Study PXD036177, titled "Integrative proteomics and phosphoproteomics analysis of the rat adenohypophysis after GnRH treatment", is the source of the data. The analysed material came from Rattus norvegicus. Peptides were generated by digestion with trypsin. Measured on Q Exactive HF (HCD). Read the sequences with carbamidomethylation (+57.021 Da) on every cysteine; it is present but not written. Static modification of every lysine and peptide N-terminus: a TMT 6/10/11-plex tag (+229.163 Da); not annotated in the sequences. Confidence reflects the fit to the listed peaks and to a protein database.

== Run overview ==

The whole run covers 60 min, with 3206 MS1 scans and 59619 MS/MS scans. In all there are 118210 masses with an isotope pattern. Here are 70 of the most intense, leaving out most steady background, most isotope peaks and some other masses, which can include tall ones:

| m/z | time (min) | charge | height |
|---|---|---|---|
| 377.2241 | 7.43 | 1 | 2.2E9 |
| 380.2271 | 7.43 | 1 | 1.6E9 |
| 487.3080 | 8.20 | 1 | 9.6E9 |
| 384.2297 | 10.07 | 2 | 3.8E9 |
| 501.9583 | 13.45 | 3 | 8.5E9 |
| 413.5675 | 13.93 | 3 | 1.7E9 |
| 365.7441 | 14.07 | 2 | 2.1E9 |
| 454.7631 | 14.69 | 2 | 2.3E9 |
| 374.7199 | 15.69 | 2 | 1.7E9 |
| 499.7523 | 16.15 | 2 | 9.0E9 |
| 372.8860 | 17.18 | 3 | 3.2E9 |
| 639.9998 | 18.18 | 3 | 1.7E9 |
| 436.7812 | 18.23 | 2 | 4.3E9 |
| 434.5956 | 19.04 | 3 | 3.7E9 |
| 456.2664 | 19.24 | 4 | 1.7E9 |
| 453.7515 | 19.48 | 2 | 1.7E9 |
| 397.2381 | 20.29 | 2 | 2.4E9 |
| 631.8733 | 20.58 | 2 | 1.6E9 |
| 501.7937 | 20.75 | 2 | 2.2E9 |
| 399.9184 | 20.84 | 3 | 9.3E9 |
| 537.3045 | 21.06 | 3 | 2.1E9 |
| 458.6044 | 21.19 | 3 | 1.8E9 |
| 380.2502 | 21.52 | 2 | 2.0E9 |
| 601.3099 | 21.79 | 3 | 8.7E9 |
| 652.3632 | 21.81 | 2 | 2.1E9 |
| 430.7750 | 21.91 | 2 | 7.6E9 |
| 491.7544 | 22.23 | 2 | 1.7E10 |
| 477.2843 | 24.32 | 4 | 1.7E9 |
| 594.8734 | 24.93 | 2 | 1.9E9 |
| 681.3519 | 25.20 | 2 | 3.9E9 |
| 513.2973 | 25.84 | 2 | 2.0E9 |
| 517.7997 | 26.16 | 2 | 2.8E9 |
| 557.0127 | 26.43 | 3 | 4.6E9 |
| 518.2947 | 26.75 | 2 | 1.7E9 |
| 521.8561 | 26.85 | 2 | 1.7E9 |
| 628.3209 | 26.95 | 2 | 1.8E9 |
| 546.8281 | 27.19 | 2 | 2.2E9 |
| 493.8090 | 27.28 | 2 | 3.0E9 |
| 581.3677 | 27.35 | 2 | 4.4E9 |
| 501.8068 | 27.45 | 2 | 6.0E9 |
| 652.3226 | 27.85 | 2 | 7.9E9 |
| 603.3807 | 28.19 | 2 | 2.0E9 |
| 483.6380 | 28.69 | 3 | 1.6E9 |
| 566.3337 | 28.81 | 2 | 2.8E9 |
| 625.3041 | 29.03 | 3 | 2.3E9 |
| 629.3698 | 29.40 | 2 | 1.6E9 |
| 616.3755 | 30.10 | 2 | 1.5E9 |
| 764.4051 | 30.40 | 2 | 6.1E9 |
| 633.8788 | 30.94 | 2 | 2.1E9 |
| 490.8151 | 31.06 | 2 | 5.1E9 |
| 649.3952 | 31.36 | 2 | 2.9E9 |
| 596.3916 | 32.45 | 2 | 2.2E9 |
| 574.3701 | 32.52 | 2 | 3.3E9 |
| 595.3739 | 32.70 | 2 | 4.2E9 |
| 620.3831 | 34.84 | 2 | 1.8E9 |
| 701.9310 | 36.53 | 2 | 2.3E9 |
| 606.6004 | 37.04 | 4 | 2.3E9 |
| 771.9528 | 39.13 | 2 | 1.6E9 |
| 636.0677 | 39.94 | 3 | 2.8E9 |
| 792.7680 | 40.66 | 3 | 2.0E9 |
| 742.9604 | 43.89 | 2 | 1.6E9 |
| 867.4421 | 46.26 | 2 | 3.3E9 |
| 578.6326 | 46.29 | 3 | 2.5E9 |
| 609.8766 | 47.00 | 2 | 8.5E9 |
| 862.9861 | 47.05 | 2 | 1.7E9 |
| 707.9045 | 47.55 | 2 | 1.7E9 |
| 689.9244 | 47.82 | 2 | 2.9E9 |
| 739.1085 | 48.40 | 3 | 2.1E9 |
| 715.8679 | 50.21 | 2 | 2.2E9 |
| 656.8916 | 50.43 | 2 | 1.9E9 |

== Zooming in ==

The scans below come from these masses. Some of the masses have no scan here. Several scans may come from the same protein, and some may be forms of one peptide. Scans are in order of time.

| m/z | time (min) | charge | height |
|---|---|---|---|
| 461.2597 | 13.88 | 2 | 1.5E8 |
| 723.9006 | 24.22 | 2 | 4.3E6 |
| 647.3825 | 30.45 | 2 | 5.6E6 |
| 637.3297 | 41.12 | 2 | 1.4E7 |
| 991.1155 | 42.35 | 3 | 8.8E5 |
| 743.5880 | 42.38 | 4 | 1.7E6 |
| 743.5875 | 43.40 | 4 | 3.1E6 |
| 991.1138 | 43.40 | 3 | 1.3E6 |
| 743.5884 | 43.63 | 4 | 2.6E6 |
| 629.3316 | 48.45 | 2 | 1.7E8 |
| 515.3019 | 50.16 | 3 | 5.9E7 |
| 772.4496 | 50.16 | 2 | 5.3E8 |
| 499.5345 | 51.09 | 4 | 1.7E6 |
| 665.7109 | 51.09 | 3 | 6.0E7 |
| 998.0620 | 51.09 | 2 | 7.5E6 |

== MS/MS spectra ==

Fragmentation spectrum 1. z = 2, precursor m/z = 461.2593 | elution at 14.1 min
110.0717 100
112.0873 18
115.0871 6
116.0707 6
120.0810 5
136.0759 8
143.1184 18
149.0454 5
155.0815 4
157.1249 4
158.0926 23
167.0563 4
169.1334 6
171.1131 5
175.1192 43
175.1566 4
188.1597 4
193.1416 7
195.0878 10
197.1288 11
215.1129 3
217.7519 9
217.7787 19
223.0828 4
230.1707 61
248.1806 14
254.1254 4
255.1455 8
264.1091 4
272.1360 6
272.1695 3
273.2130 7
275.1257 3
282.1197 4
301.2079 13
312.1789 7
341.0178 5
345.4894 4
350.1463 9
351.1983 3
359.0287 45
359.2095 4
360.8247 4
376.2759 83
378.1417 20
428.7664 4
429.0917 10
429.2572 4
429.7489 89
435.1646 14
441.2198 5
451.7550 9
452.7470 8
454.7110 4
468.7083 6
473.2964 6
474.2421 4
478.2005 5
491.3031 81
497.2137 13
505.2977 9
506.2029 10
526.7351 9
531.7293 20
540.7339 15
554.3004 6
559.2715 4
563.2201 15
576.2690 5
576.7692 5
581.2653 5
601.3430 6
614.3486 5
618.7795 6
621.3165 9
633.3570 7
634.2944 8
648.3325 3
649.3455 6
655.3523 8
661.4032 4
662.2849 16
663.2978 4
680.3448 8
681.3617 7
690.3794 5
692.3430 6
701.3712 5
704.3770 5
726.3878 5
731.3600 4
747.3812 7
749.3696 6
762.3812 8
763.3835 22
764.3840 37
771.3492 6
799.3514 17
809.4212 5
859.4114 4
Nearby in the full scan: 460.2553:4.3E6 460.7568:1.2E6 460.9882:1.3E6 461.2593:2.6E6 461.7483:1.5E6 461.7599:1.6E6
Possible peptides:
- AFGQGGR	0.90
From: Adaptor protein, phosphotyrosine interacting with PH domain and leucine zipper 1 (Appl1, A0ABK0M7T7)
Identified fragments: 175.1192 = y1, 474.2421 = y5, 621.3165 = y6, 301.2079 = b1, 505.2977 = b3, 633.3570 = b4, 690.3794 = b5, 158.0926 = y1-17, 215.1129 = y2-17, 272.1360 = y3-17, 273.2130 = a1, 452.7470 = parent-17^2, 112.0873 = R-17 immonium, 120.0810 = F immonium, 230.1707 = cleaved tag

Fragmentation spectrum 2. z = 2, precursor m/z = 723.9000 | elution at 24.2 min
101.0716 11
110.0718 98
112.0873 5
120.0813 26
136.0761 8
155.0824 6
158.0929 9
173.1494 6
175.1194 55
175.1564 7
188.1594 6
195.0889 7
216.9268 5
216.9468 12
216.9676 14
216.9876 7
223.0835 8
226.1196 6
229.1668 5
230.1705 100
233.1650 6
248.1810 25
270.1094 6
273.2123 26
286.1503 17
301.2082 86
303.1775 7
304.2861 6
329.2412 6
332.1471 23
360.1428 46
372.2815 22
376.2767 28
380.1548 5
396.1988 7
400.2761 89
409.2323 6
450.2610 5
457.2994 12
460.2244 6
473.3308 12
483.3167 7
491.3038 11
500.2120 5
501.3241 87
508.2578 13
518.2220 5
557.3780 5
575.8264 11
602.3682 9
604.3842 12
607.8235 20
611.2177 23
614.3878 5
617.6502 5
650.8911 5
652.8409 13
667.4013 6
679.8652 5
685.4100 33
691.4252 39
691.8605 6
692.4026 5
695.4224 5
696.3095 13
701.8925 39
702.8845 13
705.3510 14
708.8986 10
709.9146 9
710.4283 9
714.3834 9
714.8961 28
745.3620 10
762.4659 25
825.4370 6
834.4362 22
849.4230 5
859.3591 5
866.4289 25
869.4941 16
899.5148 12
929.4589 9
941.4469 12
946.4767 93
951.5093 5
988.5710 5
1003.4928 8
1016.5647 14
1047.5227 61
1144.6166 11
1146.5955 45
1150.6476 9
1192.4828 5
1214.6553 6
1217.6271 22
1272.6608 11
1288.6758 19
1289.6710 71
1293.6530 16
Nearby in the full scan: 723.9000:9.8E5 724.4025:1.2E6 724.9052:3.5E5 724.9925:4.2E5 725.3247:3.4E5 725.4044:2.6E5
Possible peptides:
- AVTPSPSFQQR	0.99
From: Adaptor protein, phosphotyrosine interacting with PH domain and leucine zipper 1 (Appl1, A0ABK0M7T7)
Identified fragments: 175.1194 = y1, 303.1775 = y2, 849.4230 = y7, 946.4767 = y8, 1047.5227 = y9, 1146.5955 = y10, 301.2082 = b1, 400.2761 = b2, 501.3241 = b3, 685.4100 = b5, 869.4941 = b7, 1016.5647 = b8, 1144.6166 = b9, 158.0929 = y1-17, 286.1503 = y2-17, 745.3620 = y6-17, 483.3167 = b3-18, 667.4013 = b5-18, 273.2123 = a1, 372.2815 = a2, 473.3308 = a3, 988.5710 = a8, 714.8961 = parent-18^2, 101.0716 = Q immonium, 112.0873 = R-17 immonium, 120.0813 = F immonium, 230.1705 = cleaved tag

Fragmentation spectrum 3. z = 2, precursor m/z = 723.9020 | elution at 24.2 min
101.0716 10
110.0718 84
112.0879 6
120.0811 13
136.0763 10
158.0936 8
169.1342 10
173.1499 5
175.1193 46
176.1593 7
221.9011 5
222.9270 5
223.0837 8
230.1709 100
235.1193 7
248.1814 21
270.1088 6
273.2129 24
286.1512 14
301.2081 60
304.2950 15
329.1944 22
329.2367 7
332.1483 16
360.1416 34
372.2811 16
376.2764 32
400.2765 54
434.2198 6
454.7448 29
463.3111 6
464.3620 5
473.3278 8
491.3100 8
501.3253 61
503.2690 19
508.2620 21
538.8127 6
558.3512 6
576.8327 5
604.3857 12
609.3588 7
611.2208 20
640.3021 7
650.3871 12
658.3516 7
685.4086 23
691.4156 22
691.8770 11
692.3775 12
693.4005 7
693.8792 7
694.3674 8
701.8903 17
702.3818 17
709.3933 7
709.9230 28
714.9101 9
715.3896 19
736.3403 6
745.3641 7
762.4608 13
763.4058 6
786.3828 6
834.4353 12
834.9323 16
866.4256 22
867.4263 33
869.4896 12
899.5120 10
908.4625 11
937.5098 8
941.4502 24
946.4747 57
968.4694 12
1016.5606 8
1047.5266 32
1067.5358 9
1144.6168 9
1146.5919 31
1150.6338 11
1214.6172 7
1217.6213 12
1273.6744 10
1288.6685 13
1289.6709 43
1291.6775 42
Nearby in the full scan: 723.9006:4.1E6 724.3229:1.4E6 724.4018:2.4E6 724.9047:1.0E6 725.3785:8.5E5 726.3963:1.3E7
Same precursor as scan 2 and at about the same time. Recurring here: that scan's b5, b7, b8, b9, y1, y8, y9 and y10.
Possible peptides:
- AVTPSPSFQQR	0.99
From: Adaptor protein, phosphotyrosine interacting with PH domain and leucine zipper 1 (Appl1, A0ABK0M7T7)
Identified fragments: 175.1193 = y1, 946.4747 = y8, 1047.5266 = y9, 1146.5919 = y10, 301.2081 = b1, 400.2765 = b2, 501.3253 = b3, 685.4086 = b5, 869.4896 = b7, 1016.5606 = b8, 1144.6168 = b9, 158.0936 = y1-17, 286.1512 = y2-17, 745.3641 = y6-17, 273.2129 = a1, 372.2811 = a2, 473.3278 = a3, 715.3896 = parent-17^2, 101.0716 = Q immonium, 112.0879 = R-17 immonium, 120.0811 = F immonium, 230.1709 = cleaved tag

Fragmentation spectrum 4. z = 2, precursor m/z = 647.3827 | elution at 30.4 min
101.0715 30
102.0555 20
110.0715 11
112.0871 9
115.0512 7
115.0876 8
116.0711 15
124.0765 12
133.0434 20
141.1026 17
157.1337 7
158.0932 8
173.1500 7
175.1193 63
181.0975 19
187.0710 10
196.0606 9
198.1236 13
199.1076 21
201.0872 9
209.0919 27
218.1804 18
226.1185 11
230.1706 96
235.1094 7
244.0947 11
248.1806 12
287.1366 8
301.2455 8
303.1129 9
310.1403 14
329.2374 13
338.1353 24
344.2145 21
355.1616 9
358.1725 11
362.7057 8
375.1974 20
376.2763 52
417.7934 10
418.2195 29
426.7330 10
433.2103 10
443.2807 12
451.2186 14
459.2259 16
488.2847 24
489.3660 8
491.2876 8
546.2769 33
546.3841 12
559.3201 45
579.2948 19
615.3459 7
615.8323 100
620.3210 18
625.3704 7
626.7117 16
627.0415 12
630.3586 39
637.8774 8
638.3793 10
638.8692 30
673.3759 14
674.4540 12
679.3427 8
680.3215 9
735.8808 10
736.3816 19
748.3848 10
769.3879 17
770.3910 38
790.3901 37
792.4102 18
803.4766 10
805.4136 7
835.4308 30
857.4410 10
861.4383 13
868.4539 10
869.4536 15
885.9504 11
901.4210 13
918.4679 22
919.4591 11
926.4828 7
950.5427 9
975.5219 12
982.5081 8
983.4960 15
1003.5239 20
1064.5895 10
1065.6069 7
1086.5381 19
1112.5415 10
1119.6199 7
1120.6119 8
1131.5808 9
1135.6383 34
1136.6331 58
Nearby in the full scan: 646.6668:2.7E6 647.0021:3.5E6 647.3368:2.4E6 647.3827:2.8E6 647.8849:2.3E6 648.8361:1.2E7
Possible peptides:
- NFEQGLK	0.90
From: Mesoderm induction early response protein 1 (Mier1, A0A8I6A0V9)
Identified fragments: 376.2763 = y1, 489.3660 = y2, 546.3841 = y3, 803.4766 = y5, 950.5427 = y6, 344.2145 = b1, 491.2876 = b2, 620.3210 = b3, 748.3848 = b4, 805.4136 = b5, 638.3793 = parent-18^2, 638.8692 = parent-17^2, 101.0715 = Q immonium, 102.0555 = E immonium, 230.1706 = cleaved tag

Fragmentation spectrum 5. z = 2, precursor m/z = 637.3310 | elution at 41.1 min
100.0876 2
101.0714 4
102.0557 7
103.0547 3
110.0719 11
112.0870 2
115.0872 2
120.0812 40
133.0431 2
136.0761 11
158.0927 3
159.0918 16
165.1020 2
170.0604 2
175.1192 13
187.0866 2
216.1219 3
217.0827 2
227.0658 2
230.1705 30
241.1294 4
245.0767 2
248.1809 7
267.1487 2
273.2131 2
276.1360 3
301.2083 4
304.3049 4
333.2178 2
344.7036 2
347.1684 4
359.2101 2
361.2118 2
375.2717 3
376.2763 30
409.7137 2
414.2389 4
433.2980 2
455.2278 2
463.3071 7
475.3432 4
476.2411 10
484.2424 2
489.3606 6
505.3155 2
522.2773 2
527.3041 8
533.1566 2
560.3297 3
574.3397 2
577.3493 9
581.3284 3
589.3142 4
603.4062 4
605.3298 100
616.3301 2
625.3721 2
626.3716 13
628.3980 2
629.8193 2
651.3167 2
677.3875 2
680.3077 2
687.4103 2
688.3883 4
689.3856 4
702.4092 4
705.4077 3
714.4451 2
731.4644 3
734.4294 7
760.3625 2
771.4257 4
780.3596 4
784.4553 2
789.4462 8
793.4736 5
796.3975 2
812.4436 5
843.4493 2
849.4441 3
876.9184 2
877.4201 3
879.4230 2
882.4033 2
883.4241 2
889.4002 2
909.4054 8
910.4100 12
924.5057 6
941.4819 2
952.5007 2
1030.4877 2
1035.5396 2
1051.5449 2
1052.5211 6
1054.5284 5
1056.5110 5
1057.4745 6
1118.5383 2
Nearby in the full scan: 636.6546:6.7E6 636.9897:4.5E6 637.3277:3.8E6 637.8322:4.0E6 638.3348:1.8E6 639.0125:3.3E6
Possible peptides:
- MDILSYM(+15.99)R	0.90
From: Glutathione peroxidase 3 (Gpx3, P23764)
Identified fragments: 175.1192 = y1, 361.2118 = b1, 476.2411 = b2, 589.3142 = b3, 702.4092 = b4, 789.4462 = b5, 952.5007 = b6, 158.0927 = y1-17, 849.4441 = y7-64, 771.4257 = b5-18, 1035.5396 = b7-64, 333.2178 = a1, 924.5057 = a6, 605.3298 = parent-64^2, 112.0870 = R-17 immonium, 136.0761 = Y immonium, 230.1705 = cleaved tag
Probably mixed in: EYEEEFFQNSK/3 at m/z 636.65, with 376.2763 = y1, 463.3071 = y2, 522.2773 = b2, 577.3493 = y3, 651.3167 = b3, 705.4077 = y4, 780.3596 = b4, 909.4054 = b5

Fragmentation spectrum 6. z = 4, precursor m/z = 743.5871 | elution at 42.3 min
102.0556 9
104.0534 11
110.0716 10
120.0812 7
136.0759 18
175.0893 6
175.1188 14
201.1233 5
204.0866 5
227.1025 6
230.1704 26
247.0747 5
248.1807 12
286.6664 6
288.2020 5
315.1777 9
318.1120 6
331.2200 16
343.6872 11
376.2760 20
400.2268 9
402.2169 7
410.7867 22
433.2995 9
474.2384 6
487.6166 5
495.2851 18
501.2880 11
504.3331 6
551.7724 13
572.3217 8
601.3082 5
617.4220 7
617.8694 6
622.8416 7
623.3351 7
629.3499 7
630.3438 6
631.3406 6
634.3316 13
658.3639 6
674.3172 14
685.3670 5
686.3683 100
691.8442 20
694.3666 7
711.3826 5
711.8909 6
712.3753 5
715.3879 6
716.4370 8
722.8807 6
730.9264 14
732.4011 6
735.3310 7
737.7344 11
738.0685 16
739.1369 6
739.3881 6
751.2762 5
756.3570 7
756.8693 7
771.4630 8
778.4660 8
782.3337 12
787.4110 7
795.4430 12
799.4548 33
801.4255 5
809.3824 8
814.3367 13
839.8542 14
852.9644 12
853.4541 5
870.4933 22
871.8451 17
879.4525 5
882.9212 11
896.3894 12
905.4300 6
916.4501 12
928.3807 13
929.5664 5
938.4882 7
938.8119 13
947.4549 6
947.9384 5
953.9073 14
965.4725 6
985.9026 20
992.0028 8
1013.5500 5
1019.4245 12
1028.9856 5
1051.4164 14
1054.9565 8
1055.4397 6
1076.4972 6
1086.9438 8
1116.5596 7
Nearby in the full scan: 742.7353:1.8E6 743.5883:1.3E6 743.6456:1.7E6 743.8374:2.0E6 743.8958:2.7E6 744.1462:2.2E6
Possible peptides:
- GDVAGGLAMDIDNCSVM(+15.99)AVDCEDRR	0.99
From: Adaptor protein, phosphotyrosine interacting with PH domain and leucine zipper 1 (Appl1, A0ABK0M7T7)
Identified fragments: 175.1188 = y1, 331.2200 = y2, 735.3310 = y5, 814.3367 = y13^2, 871.8451 = y14^2, 928.3807 = y15^2, 985.9026 = y16^2, 1051.4164 = y17^2, 1086.9438 = y18^2, 402.2169 = b2, 501.2880 = b3, 572.3217 = b4, 629.3499 = b5, 686.3683 = b6, 799.4548 = b7, 870.4933 = b8, 1116.5596 = b10, 782.3337 = y13-64^2, 839.8542 = y14-64^2, 896.3894 = y15-64^2, 953.9073 = y16-64^2, 1019.4245 = y17-64^2, 318.1120 = int. AMD, 102.0556 = E immonium, 104.0534 = M immonium, 230.1704 = cleaved tag

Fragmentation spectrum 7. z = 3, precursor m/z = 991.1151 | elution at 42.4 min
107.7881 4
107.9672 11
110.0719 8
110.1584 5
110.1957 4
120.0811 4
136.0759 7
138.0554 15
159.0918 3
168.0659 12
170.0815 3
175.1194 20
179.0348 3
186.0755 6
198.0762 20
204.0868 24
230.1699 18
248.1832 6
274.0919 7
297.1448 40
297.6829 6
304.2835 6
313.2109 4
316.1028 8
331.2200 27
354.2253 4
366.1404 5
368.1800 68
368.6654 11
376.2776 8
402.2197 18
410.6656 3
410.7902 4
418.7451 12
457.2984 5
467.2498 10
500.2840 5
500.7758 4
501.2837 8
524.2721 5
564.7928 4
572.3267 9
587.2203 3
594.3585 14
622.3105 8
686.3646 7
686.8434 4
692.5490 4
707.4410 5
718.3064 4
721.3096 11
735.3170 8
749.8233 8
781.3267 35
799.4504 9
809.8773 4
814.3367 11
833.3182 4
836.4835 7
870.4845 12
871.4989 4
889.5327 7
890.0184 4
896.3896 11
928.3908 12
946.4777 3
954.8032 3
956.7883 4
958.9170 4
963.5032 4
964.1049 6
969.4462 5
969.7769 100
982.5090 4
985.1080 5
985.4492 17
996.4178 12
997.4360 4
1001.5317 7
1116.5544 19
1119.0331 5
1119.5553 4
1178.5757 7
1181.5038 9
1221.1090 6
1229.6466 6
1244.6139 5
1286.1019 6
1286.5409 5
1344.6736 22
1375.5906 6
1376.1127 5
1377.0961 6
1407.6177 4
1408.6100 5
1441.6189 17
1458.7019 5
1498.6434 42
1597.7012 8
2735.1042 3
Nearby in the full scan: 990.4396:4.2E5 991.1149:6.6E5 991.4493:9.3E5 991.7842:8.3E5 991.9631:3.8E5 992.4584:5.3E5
The same neutral mass as scan 6, in a different charge state and at about the same time. Recurring here: that scan's b7, b8, b10, y1, y2, y5, y13^2 and y15^2.
Possible peptides:
- GDVAGGLAMDIDNCSVM(+15.99)AVDCEDRR	0.99
From: Adaptor protein, phosphotyrosine interacting with PH domain and leucine zipper 1 (Appl1, A0ABK0M7T7)
Identified fragments: 175.1194 = y1, 331.2200 = y2, 735.3170 = y5, 814.3367 = y13^2, 928.3908 = y15^2, 402.2197 = b2, 501.2837 = b3, 572.3267 = b4, 686.3646 = b6, 799.4504 = b7, 870.4845 = b8, 1001.5317 = b9, 1116.5544 = b10, 1229.6466 = b11, 1344.6736 = b12, 1458.7019 = b13, 313.2109 = y2-18, 718.3064 = y5-17, 833.3182 = y6-17, 896.3896 = y15-64^2, 969.7769 = parent-64^3, 985.1080 = parent-18^3, 985.4492 = parent-17^3, 230.1699 = cleaved tag

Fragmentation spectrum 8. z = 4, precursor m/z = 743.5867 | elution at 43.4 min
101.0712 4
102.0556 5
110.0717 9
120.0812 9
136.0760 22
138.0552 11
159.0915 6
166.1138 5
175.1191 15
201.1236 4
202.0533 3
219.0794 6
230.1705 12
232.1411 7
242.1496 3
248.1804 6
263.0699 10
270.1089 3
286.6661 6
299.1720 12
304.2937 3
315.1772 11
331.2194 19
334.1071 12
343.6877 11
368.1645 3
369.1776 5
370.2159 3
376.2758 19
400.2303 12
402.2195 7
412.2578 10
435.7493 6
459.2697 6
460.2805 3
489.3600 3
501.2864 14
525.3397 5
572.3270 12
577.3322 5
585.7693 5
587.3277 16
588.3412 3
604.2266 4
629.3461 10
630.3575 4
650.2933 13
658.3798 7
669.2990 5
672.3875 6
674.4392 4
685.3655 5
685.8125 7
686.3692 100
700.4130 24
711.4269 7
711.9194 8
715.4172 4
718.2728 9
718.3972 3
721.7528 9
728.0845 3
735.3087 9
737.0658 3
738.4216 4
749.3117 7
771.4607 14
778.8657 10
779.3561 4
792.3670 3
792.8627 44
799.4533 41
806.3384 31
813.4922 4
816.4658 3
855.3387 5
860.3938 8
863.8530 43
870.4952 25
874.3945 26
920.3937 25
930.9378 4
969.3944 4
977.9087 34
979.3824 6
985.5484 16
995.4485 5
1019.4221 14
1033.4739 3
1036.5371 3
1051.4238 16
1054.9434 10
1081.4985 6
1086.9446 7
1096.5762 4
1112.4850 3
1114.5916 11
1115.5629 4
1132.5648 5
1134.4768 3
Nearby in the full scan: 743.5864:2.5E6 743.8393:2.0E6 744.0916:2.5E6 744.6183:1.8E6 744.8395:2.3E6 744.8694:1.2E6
The same precursor as scan 6. A modification may sit on another residue here, which would move the fragments between the two sites. Recurring here: scan 6's b5, b6, b7, b8, y1, y2, y17^2 and y18^2.
Possible peptides:
- GDVAGGLAM(+15.99)DIDNCSVMAVDCEDRR	0.99
From: Adaptor protein, phosphotyrosine interacting with PH domain and leucine zipper 1 (Appl1, A0ABK0M7T7)
Identified fragments: 175.1191 = y1, 331.2194 = y2, 166.1138 = y2^2, 368.1645 = y5^2, 669.2990 = y11^2, 749.3117 = y12^2, 806.3384 = y13^2, 863.8530 = y14^2, 920.3937 = y15^2, 977.9087 = y16^2, 1051.4238 = y17^2, 1086.9446 = y18^2, 402.2195 = b2, 501.2864 = b3, 572.3270 = b4, 629.3461 = b5, 686.3692 = b6, 799.4533 = b7, 870.4952 = b8, 1134.4768 = y9-17, 855.3387 = y14-17^2, 969.3944 = y16-17^2, 1019.4221 = y17-64^2, 1054.9434 = y18-64^2, 771.4607 = a7, 219.0794 = int. AM(+15.99), 242.1496 = int. GLA, 263.0699 = int. M(+15.99)D, 299.1720 = int. AGGL, 334.1071 = int. AM(+15.99)D, 102.0556 = E immonium, 230.1705 = cleaved tag

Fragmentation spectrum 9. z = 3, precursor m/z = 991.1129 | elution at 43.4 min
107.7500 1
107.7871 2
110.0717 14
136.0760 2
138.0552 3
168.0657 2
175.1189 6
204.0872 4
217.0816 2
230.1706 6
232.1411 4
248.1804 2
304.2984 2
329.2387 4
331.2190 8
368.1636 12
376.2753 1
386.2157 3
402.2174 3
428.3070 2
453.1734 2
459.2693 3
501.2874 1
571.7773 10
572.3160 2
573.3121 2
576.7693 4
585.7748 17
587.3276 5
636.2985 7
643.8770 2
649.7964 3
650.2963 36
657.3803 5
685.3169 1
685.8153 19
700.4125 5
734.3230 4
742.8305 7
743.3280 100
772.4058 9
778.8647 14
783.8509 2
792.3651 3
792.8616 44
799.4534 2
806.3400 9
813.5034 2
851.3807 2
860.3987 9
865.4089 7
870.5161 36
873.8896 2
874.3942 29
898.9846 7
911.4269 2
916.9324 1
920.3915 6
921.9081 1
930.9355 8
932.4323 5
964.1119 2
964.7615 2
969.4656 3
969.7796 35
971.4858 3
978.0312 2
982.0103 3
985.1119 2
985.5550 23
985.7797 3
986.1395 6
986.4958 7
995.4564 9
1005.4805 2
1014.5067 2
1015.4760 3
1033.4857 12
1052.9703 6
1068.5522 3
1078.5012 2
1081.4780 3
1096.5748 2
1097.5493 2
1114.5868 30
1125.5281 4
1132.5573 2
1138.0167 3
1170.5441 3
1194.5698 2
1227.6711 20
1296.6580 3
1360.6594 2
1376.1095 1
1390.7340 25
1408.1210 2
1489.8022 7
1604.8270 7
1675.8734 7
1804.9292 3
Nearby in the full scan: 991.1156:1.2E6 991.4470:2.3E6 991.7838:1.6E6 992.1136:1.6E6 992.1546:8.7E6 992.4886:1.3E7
Same neutral mass as scan 8, in a different charge state and at about the same time. Shared peaks include scan 8's b3, b4, b7, y1, y2, y5^2, y13^2 and y15^2.
Possible peptides:
- GDVAGGLAM(+15.99)DIDNCSVMAVDCEDRR	0.90
From: Adaptor protein, phosphotyrosine interacting with PH domain and leucine zipper 1 (Appl1, A0ABK0M7T7)
Identified fragments: 175.1189 = y1, 331.2190 = y2, 368.1636 = y5^2, 806.3400 = y13^2, 920.3915 = y15^2, 402.2174 = b2, 501.2874 = b3, 572.3160 = b4, 799.4534 = b7, 1132.5573 = b10, 1360.6594 = b12, 1068.5522 = b10-64, 1296.6580 = b12-64, 969.7796 = parent-64^3, 985.1119 = parent-18^3, 230.1706 = cleaved tag

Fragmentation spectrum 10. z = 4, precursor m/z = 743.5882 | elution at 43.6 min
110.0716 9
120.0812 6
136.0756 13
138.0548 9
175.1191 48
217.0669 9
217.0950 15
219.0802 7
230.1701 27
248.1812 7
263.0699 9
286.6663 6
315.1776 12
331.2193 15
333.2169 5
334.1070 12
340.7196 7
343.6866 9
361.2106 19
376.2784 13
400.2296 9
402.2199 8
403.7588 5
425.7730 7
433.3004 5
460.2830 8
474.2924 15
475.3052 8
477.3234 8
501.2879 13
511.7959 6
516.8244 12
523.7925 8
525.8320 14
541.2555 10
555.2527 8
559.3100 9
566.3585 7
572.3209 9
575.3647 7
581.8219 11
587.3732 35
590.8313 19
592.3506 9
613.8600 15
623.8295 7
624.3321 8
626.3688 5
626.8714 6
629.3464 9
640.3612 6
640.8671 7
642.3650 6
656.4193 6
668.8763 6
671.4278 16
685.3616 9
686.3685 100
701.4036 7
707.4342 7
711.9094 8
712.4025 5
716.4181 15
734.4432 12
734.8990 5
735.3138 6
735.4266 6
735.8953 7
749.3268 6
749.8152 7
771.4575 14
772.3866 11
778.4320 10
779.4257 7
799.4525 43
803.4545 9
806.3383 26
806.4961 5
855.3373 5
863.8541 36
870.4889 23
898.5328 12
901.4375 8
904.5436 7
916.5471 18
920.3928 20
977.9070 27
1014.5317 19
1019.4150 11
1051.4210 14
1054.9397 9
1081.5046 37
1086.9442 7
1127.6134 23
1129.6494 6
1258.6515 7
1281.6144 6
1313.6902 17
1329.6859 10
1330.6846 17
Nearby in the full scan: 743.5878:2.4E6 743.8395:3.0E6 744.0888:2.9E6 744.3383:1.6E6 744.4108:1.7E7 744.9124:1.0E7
Same neutral mass as scan 7, at another charge. A modification may sit on another residue here, which would move the fragments between the two sites. Shared peaks include that scan's b2, b3, b4, b6, b7, b8, y1 and y2.
Possible peptides:
- GDVAGGLAM(+15.99)DIDNCSVMAVDCEDRR	0.99
From: Adaptor protein, phosphotyrosine interacting with PH domain and leucine zipper 1 (Appl1, A0ABK0M7T7)
Identified fragments: 175.1191 = y1, 331.2193 = y2, 806.3383 = y13^2, 863.8541 = y14^2, 920.3928 = y15^2, 977.9070 = y16^2, 1051.4210 = y17^2, 1086.9442 = y18^2, 402.2199 = b2, 501.2879 = b3, 572.3209 = b4, 629.3464 = b5, 686.3685 = b6, 799.4525 = b7, 870.4889 = b8, 855.3373 = y14-17^2, 1054.9397 = y18-64^2, 771.4575 = a7, 334.1070 = int. AM(+15.99)D, 230.1701 = cleaved tag
Probably mixed in: MILESIPNADR/2 at m/z 744.41, with 474.2924 = b2, 685.3616 = y6, 716.4181 = b4, 803.4545 = b5, 901.4375 = y8, 1127.6134 = y10, 1313.6902 = b10

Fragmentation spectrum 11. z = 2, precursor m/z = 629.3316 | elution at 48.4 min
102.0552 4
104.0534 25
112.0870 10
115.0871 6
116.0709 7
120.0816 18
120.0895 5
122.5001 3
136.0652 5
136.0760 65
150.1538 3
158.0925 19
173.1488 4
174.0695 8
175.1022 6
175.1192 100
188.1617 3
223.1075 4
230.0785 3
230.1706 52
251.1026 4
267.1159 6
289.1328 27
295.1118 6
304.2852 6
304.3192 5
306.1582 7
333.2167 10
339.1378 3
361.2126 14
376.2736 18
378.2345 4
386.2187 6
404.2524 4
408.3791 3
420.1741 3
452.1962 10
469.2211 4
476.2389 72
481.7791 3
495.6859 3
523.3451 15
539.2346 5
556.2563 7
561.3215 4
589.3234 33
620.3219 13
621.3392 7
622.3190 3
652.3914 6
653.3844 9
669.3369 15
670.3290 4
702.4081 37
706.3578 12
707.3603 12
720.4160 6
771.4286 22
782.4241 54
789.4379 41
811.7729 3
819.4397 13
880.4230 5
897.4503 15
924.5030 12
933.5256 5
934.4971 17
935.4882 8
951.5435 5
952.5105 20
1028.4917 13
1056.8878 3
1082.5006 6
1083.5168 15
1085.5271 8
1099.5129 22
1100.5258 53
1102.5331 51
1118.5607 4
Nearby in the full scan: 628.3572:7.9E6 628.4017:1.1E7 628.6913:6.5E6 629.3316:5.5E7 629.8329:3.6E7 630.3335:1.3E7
Against scan 5, the neutral mass is about 16.00 Da lighter. The peaks in common include that scan's b1, b2, b3, b4, b5, b6 and y1.
Possible peptides:
- MDILSYMR	0.99
From: Glutathione peroxidase 3 (Gpx3, P23764)
Identified fragments: 175.1192 = y1, 306.1582 = y2, 469.2211 = y3, 556.2563 = y4, 669.3369 = y5, 782.4241 = y6, 897.4503 = y7, 361.2126 = b1, 476.2389 = b2, 589.3234 = b3, 702.4081 = b4, 789.4379 = b5, 952.5105 = b6, 158.0925 = y1-17, 289.1328 = y2-17, 452.1962 = y3-17, 539.2346 = y4-17, 880.4230 = y7-17, 771.4286 = b5-18, 934.4971 = b6-18, 333.2167 = a1, 561.3215 = a3, 924.5030 = a6, 620.3219 = parent-18^2, 223.1075 = int. SY-28, 251.1026 = int. SY, 267.1159 = int. YM-28, 295.1118 = int. YM, 104.0534 = M immonium, 112.0870 = R-17 immonium, 136.0760 = Y immonium, 230.1706 = cleaved tag

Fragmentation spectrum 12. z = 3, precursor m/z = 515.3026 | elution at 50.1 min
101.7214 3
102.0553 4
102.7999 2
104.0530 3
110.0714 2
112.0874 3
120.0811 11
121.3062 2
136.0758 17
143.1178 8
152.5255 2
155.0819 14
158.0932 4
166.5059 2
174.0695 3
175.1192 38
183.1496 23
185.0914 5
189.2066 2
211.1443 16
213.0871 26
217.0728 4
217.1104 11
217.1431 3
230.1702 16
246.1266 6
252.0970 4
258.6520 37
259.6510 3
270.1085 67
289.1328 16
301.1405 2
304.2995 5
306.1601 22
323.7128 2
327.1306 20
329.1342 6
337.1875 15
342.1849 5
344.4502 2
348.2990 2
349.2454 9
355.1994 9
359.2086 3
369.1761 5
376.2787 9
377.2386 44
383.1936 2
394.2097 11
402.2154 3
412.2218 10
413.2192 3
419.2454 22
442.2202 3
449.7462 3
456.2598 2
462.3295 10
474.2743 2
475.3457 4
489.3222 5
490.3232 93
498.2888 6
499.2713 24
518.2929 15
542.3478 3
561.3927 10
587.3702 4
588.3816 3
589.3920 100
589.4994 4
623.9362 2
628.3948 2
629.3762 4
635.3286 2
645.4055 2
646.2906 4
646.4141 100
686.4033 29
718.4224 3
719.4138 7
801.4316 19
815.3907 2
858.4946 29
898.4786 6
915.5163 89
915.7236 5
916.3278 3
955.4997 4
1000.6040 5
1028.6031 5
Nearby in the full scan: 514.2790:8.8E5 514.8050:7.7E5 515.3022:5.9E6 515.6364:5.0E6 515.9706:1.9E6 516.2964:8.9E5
Possible peptides:
- FLVGPDGIPIMR	0.99
From: Glutathione peroxidase 3 (Gpx3, P23764)
Identified fragments: 175.1192 = y1, 306.1601 = y2, 419.2454 = y3, 258.6520 = y4^2, 629.3762 = y5, 686.4033 = y6, 801.4316 = y7, 898.4786 = y8, 449.7462 = y8^2, 955.4997 = y9, 377.2386 = b1, 490.3232 = b2, 589.3920 = b3, 646.4141 = b4, 858.4946 = b6, 915.5163 = b7, 1028.6031 = b8, 158.0932 = y1-17, 289.1328 = y2-17, 402.2154 = y3-17, 498.2888 = y4-18, 499.2713 = y4-17, 349.2454 = a1, 462.3295 = a2, 561.3927 = a3, 1000.6040 = a8, 155.0819 = int. GP, 183.1496 = int. IP-28, 185.0914 = int. PD-28, 211.1443 = int. IP, 213.0871 = int. PD, 270.1085 = int. GPD, 327.1306 = int. GPDG, 342.1849 = int. PIM, 369.1761 = int. VGPD, 383.1936 = int. PDGI, 104.0530 = M immonium, 112.0874 = R-17 immonium, 120.0811 = F immonium, 230.1702 = cleaved tag

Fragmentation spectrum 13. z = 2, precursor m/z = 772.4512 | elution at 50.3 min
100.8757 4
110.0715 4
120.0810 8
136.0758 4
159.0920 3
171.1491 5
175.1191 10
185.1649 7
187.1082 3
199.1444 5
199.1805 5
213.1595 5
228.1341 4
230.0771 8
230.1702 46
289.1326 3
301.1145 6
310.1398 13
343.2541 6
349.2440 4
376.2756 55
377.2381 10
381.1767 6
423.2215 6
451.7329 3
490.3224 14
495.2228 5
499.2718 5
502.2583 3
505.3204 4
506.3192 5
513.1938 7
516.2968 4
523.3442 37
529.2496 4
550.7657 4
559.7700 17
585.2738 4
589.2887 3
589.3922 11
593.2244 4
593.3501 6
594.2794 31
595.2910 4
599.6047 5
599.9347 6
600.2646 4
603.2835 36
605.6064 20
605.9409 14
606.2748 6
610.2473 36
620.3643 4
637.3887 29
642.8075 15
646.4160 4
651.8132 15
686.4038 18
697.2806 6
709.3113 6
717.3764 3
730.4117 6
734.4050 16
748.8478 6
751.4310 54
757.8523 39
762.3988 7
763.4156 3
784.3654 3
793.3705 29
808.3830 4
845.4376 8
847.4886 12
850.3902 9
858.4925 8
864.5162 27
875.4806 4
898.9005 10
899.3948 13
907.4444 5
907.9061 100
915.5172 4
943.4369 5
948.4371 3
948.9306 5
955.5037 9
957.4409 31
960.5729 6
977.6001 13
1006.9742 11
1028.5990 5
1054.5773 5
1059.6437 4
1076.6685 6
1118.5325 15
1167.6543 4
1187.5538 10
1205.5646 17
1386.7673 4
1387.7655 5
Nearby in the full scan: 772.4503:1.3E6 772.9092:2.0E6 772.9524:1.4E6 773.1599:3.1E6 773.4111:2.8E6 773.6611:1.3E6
The same neutral mass as scan 12, at another charge and at about the same time. Recurring here: that scan's b3, b4, b6, b7, b8, y1, y6 and y9.
Possible peptides:
- FLVGPDGIPIMR	0.90
From: Glutathione peroxidase 3 (Gpx3, P23764)
Identified fragments: 175.1191 = y1, 516.2968 = y4, 686.4038 = y6, 955.5037 = y9, 1054.5773 = y10, 1167.6543 = y11, 377.2381 = b1, 490.3224 = b2, 589.3922 = b3, 646.4160 = b4, 858.4925 = b6, 915.5172 = b7, 1028.5990 = b8, 289.1326 = y2-17, 499.2718 = y4-17, 349.2440 = a1, 120.0810 = F immonium, 230.1702 = cleaved tag
Probably mixed in: IYSHDGTDSPPDANDVVVILNNFK/4 at m/z 772.91, with 376.2756 = y1, 506.3192 = b2, 523.3442 = y2, 593.3501 = b3, 637.3887 = y3, 730.4117 = b4, 751.4310 = y4, 845.4376 = b5, 864.5162 = y5, 977.6001 = y6, 1076.6685 = y7, 1118.5325 = b8, 1205.5646 = b9

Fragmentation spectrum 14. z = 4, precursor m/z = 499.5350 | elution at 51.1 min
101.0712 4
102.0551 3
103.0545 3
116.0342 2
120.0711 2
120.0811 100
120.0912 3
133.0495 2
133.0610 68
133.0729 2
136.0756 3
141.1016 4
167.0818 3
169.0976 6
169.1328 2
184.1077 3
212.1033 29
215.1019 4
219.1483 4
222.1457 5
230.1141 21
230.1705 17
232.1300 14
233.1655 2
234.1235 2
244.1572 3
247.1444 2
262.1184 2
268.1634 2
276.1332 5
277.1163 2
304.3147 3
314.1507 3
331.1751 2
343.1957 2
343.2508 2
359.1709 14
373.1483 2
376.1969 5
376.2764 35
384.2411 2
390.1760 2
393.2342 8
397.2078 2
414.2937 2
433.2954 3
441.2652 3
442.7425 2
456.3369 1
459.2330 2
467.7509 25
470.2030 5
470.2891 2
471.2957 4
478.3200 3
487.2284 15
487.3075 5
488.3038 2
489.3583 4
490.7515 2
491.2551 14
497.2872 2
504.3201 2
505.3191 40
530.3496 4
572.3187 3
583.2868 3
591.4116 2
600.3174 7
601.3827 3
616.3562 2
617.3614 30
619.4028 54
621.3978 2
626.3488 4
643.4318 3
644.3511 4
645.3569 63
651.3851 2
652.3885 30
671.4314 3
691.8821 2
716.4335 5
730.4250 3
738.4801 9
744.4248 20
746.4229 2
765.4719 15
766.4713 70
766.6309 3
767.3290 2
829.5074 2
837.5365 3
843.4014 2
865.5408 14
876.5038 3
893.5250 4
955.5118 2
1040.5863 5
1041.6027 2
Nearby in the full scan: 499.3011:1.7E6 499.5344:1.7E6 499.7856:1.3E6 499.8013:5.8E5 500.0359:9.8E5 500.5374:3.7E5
Possible peptides:
- PGGGFVPNFQLFEK	0.99
From: Glutathione peroxidase 3 (Gpx3, P23764) (or a close relative)
Identified fragments: 376.2764 = y1, 505.3191 = y2, 652.3885 = y3, 765.4719 = y4, 893.5250 = y5, 1040.5863 = y6, 626.3488 = y8^2, 384.2411 = b2, 441.2652 = b3, 645.3569 = b5, 744.4248 = b6, 955.5118 = b8, 487.3075 = y2-18, 244.1572 = y2-18^2, 876.5038 = y5-17, 617.3614 = a5, 716.4335 = a6, 262.1184 = int. GGF, 359.1709 = int. PNF, 390.1760 = int. NFQ, 487.2284 = int. PNFQ, 600.3174 = int. PNFQL, 101.0712 = Q immonium, 102.0551 = E immonium, 120.0811 = F immonium, 230.1705 = cleaved tag

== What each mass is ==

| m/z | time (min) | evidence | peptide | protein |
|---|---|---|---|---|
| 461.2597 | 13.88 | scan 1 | AFGQGGR | Appl1 |
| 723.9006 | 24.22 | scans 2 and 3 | AVTPSPSFQQR | Appl1 |
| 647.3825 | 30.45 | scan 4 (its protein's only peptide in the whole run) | NFEQGLK | Mier1 (rests on one peptide) |
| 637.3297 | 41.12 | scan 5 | MDILSYM(+15.99)R | Gpx3 |
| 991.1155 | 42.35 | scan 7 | GDVAGGLAMDIDNCSVM(+15.99)AVDCEDRR | Appl1 |
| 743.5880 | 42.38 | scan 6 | GDVAGGLAMDIDNCSVM(+15.99)AVDCEDRR | Appl1 |
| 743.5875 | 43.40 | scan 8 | GDVAGGLAM(+15.99)DIDNCSVMAVDCEDRR | Appl1 |
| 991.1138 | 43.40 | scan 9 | GDVAGGLAM(+15.99)DIDNCSVMAVDCEDRR | Appl1 |
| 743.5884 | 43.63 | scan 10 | GDVAGGLAM(+15.99)DIDNCSVMAVDCEDRR | Appl1 |
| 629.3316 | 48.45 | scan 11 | MDILSYMR | Gpx3 |
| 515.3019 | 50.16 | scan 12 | FLVGPDGIPIMR | Gpx3 |
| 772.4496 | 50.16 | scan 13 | FLVGPDGIPIMR | Gpx3 |
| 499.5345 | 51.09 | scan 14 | PGGGFVPNFQLFEK | Gpx3 (or a close relative) |
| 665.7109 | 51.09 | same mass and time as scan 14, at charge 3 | PGGGFVPNFQLFEK | Gpx3 (or a close relative) |
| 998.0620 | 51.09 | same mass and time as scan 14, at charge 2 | PGGGFVPNFQLFEK | Gpx3 (or a close relative) |

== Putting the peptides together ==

- Scans 1, 2, 3, 6, 7, 8, 9 and 10: 3 peptides of Adaptor protein, phosphotyrosine interacting with PH domain and leucine zipper 1 (Appl1, A0ABK0M7T7). These scans cover residues 315-339, 397-407 and 470-476 of its 720 residues.
- Scans 5, 11, 12, 13 and 14: 3 peptides of Glutathione peroxidase 3 (Gpx3, P23764). These scans cover residues 124-137, 186-197 and 209-216 of its 226 residues. 1 of the peptides could also come from a close relative.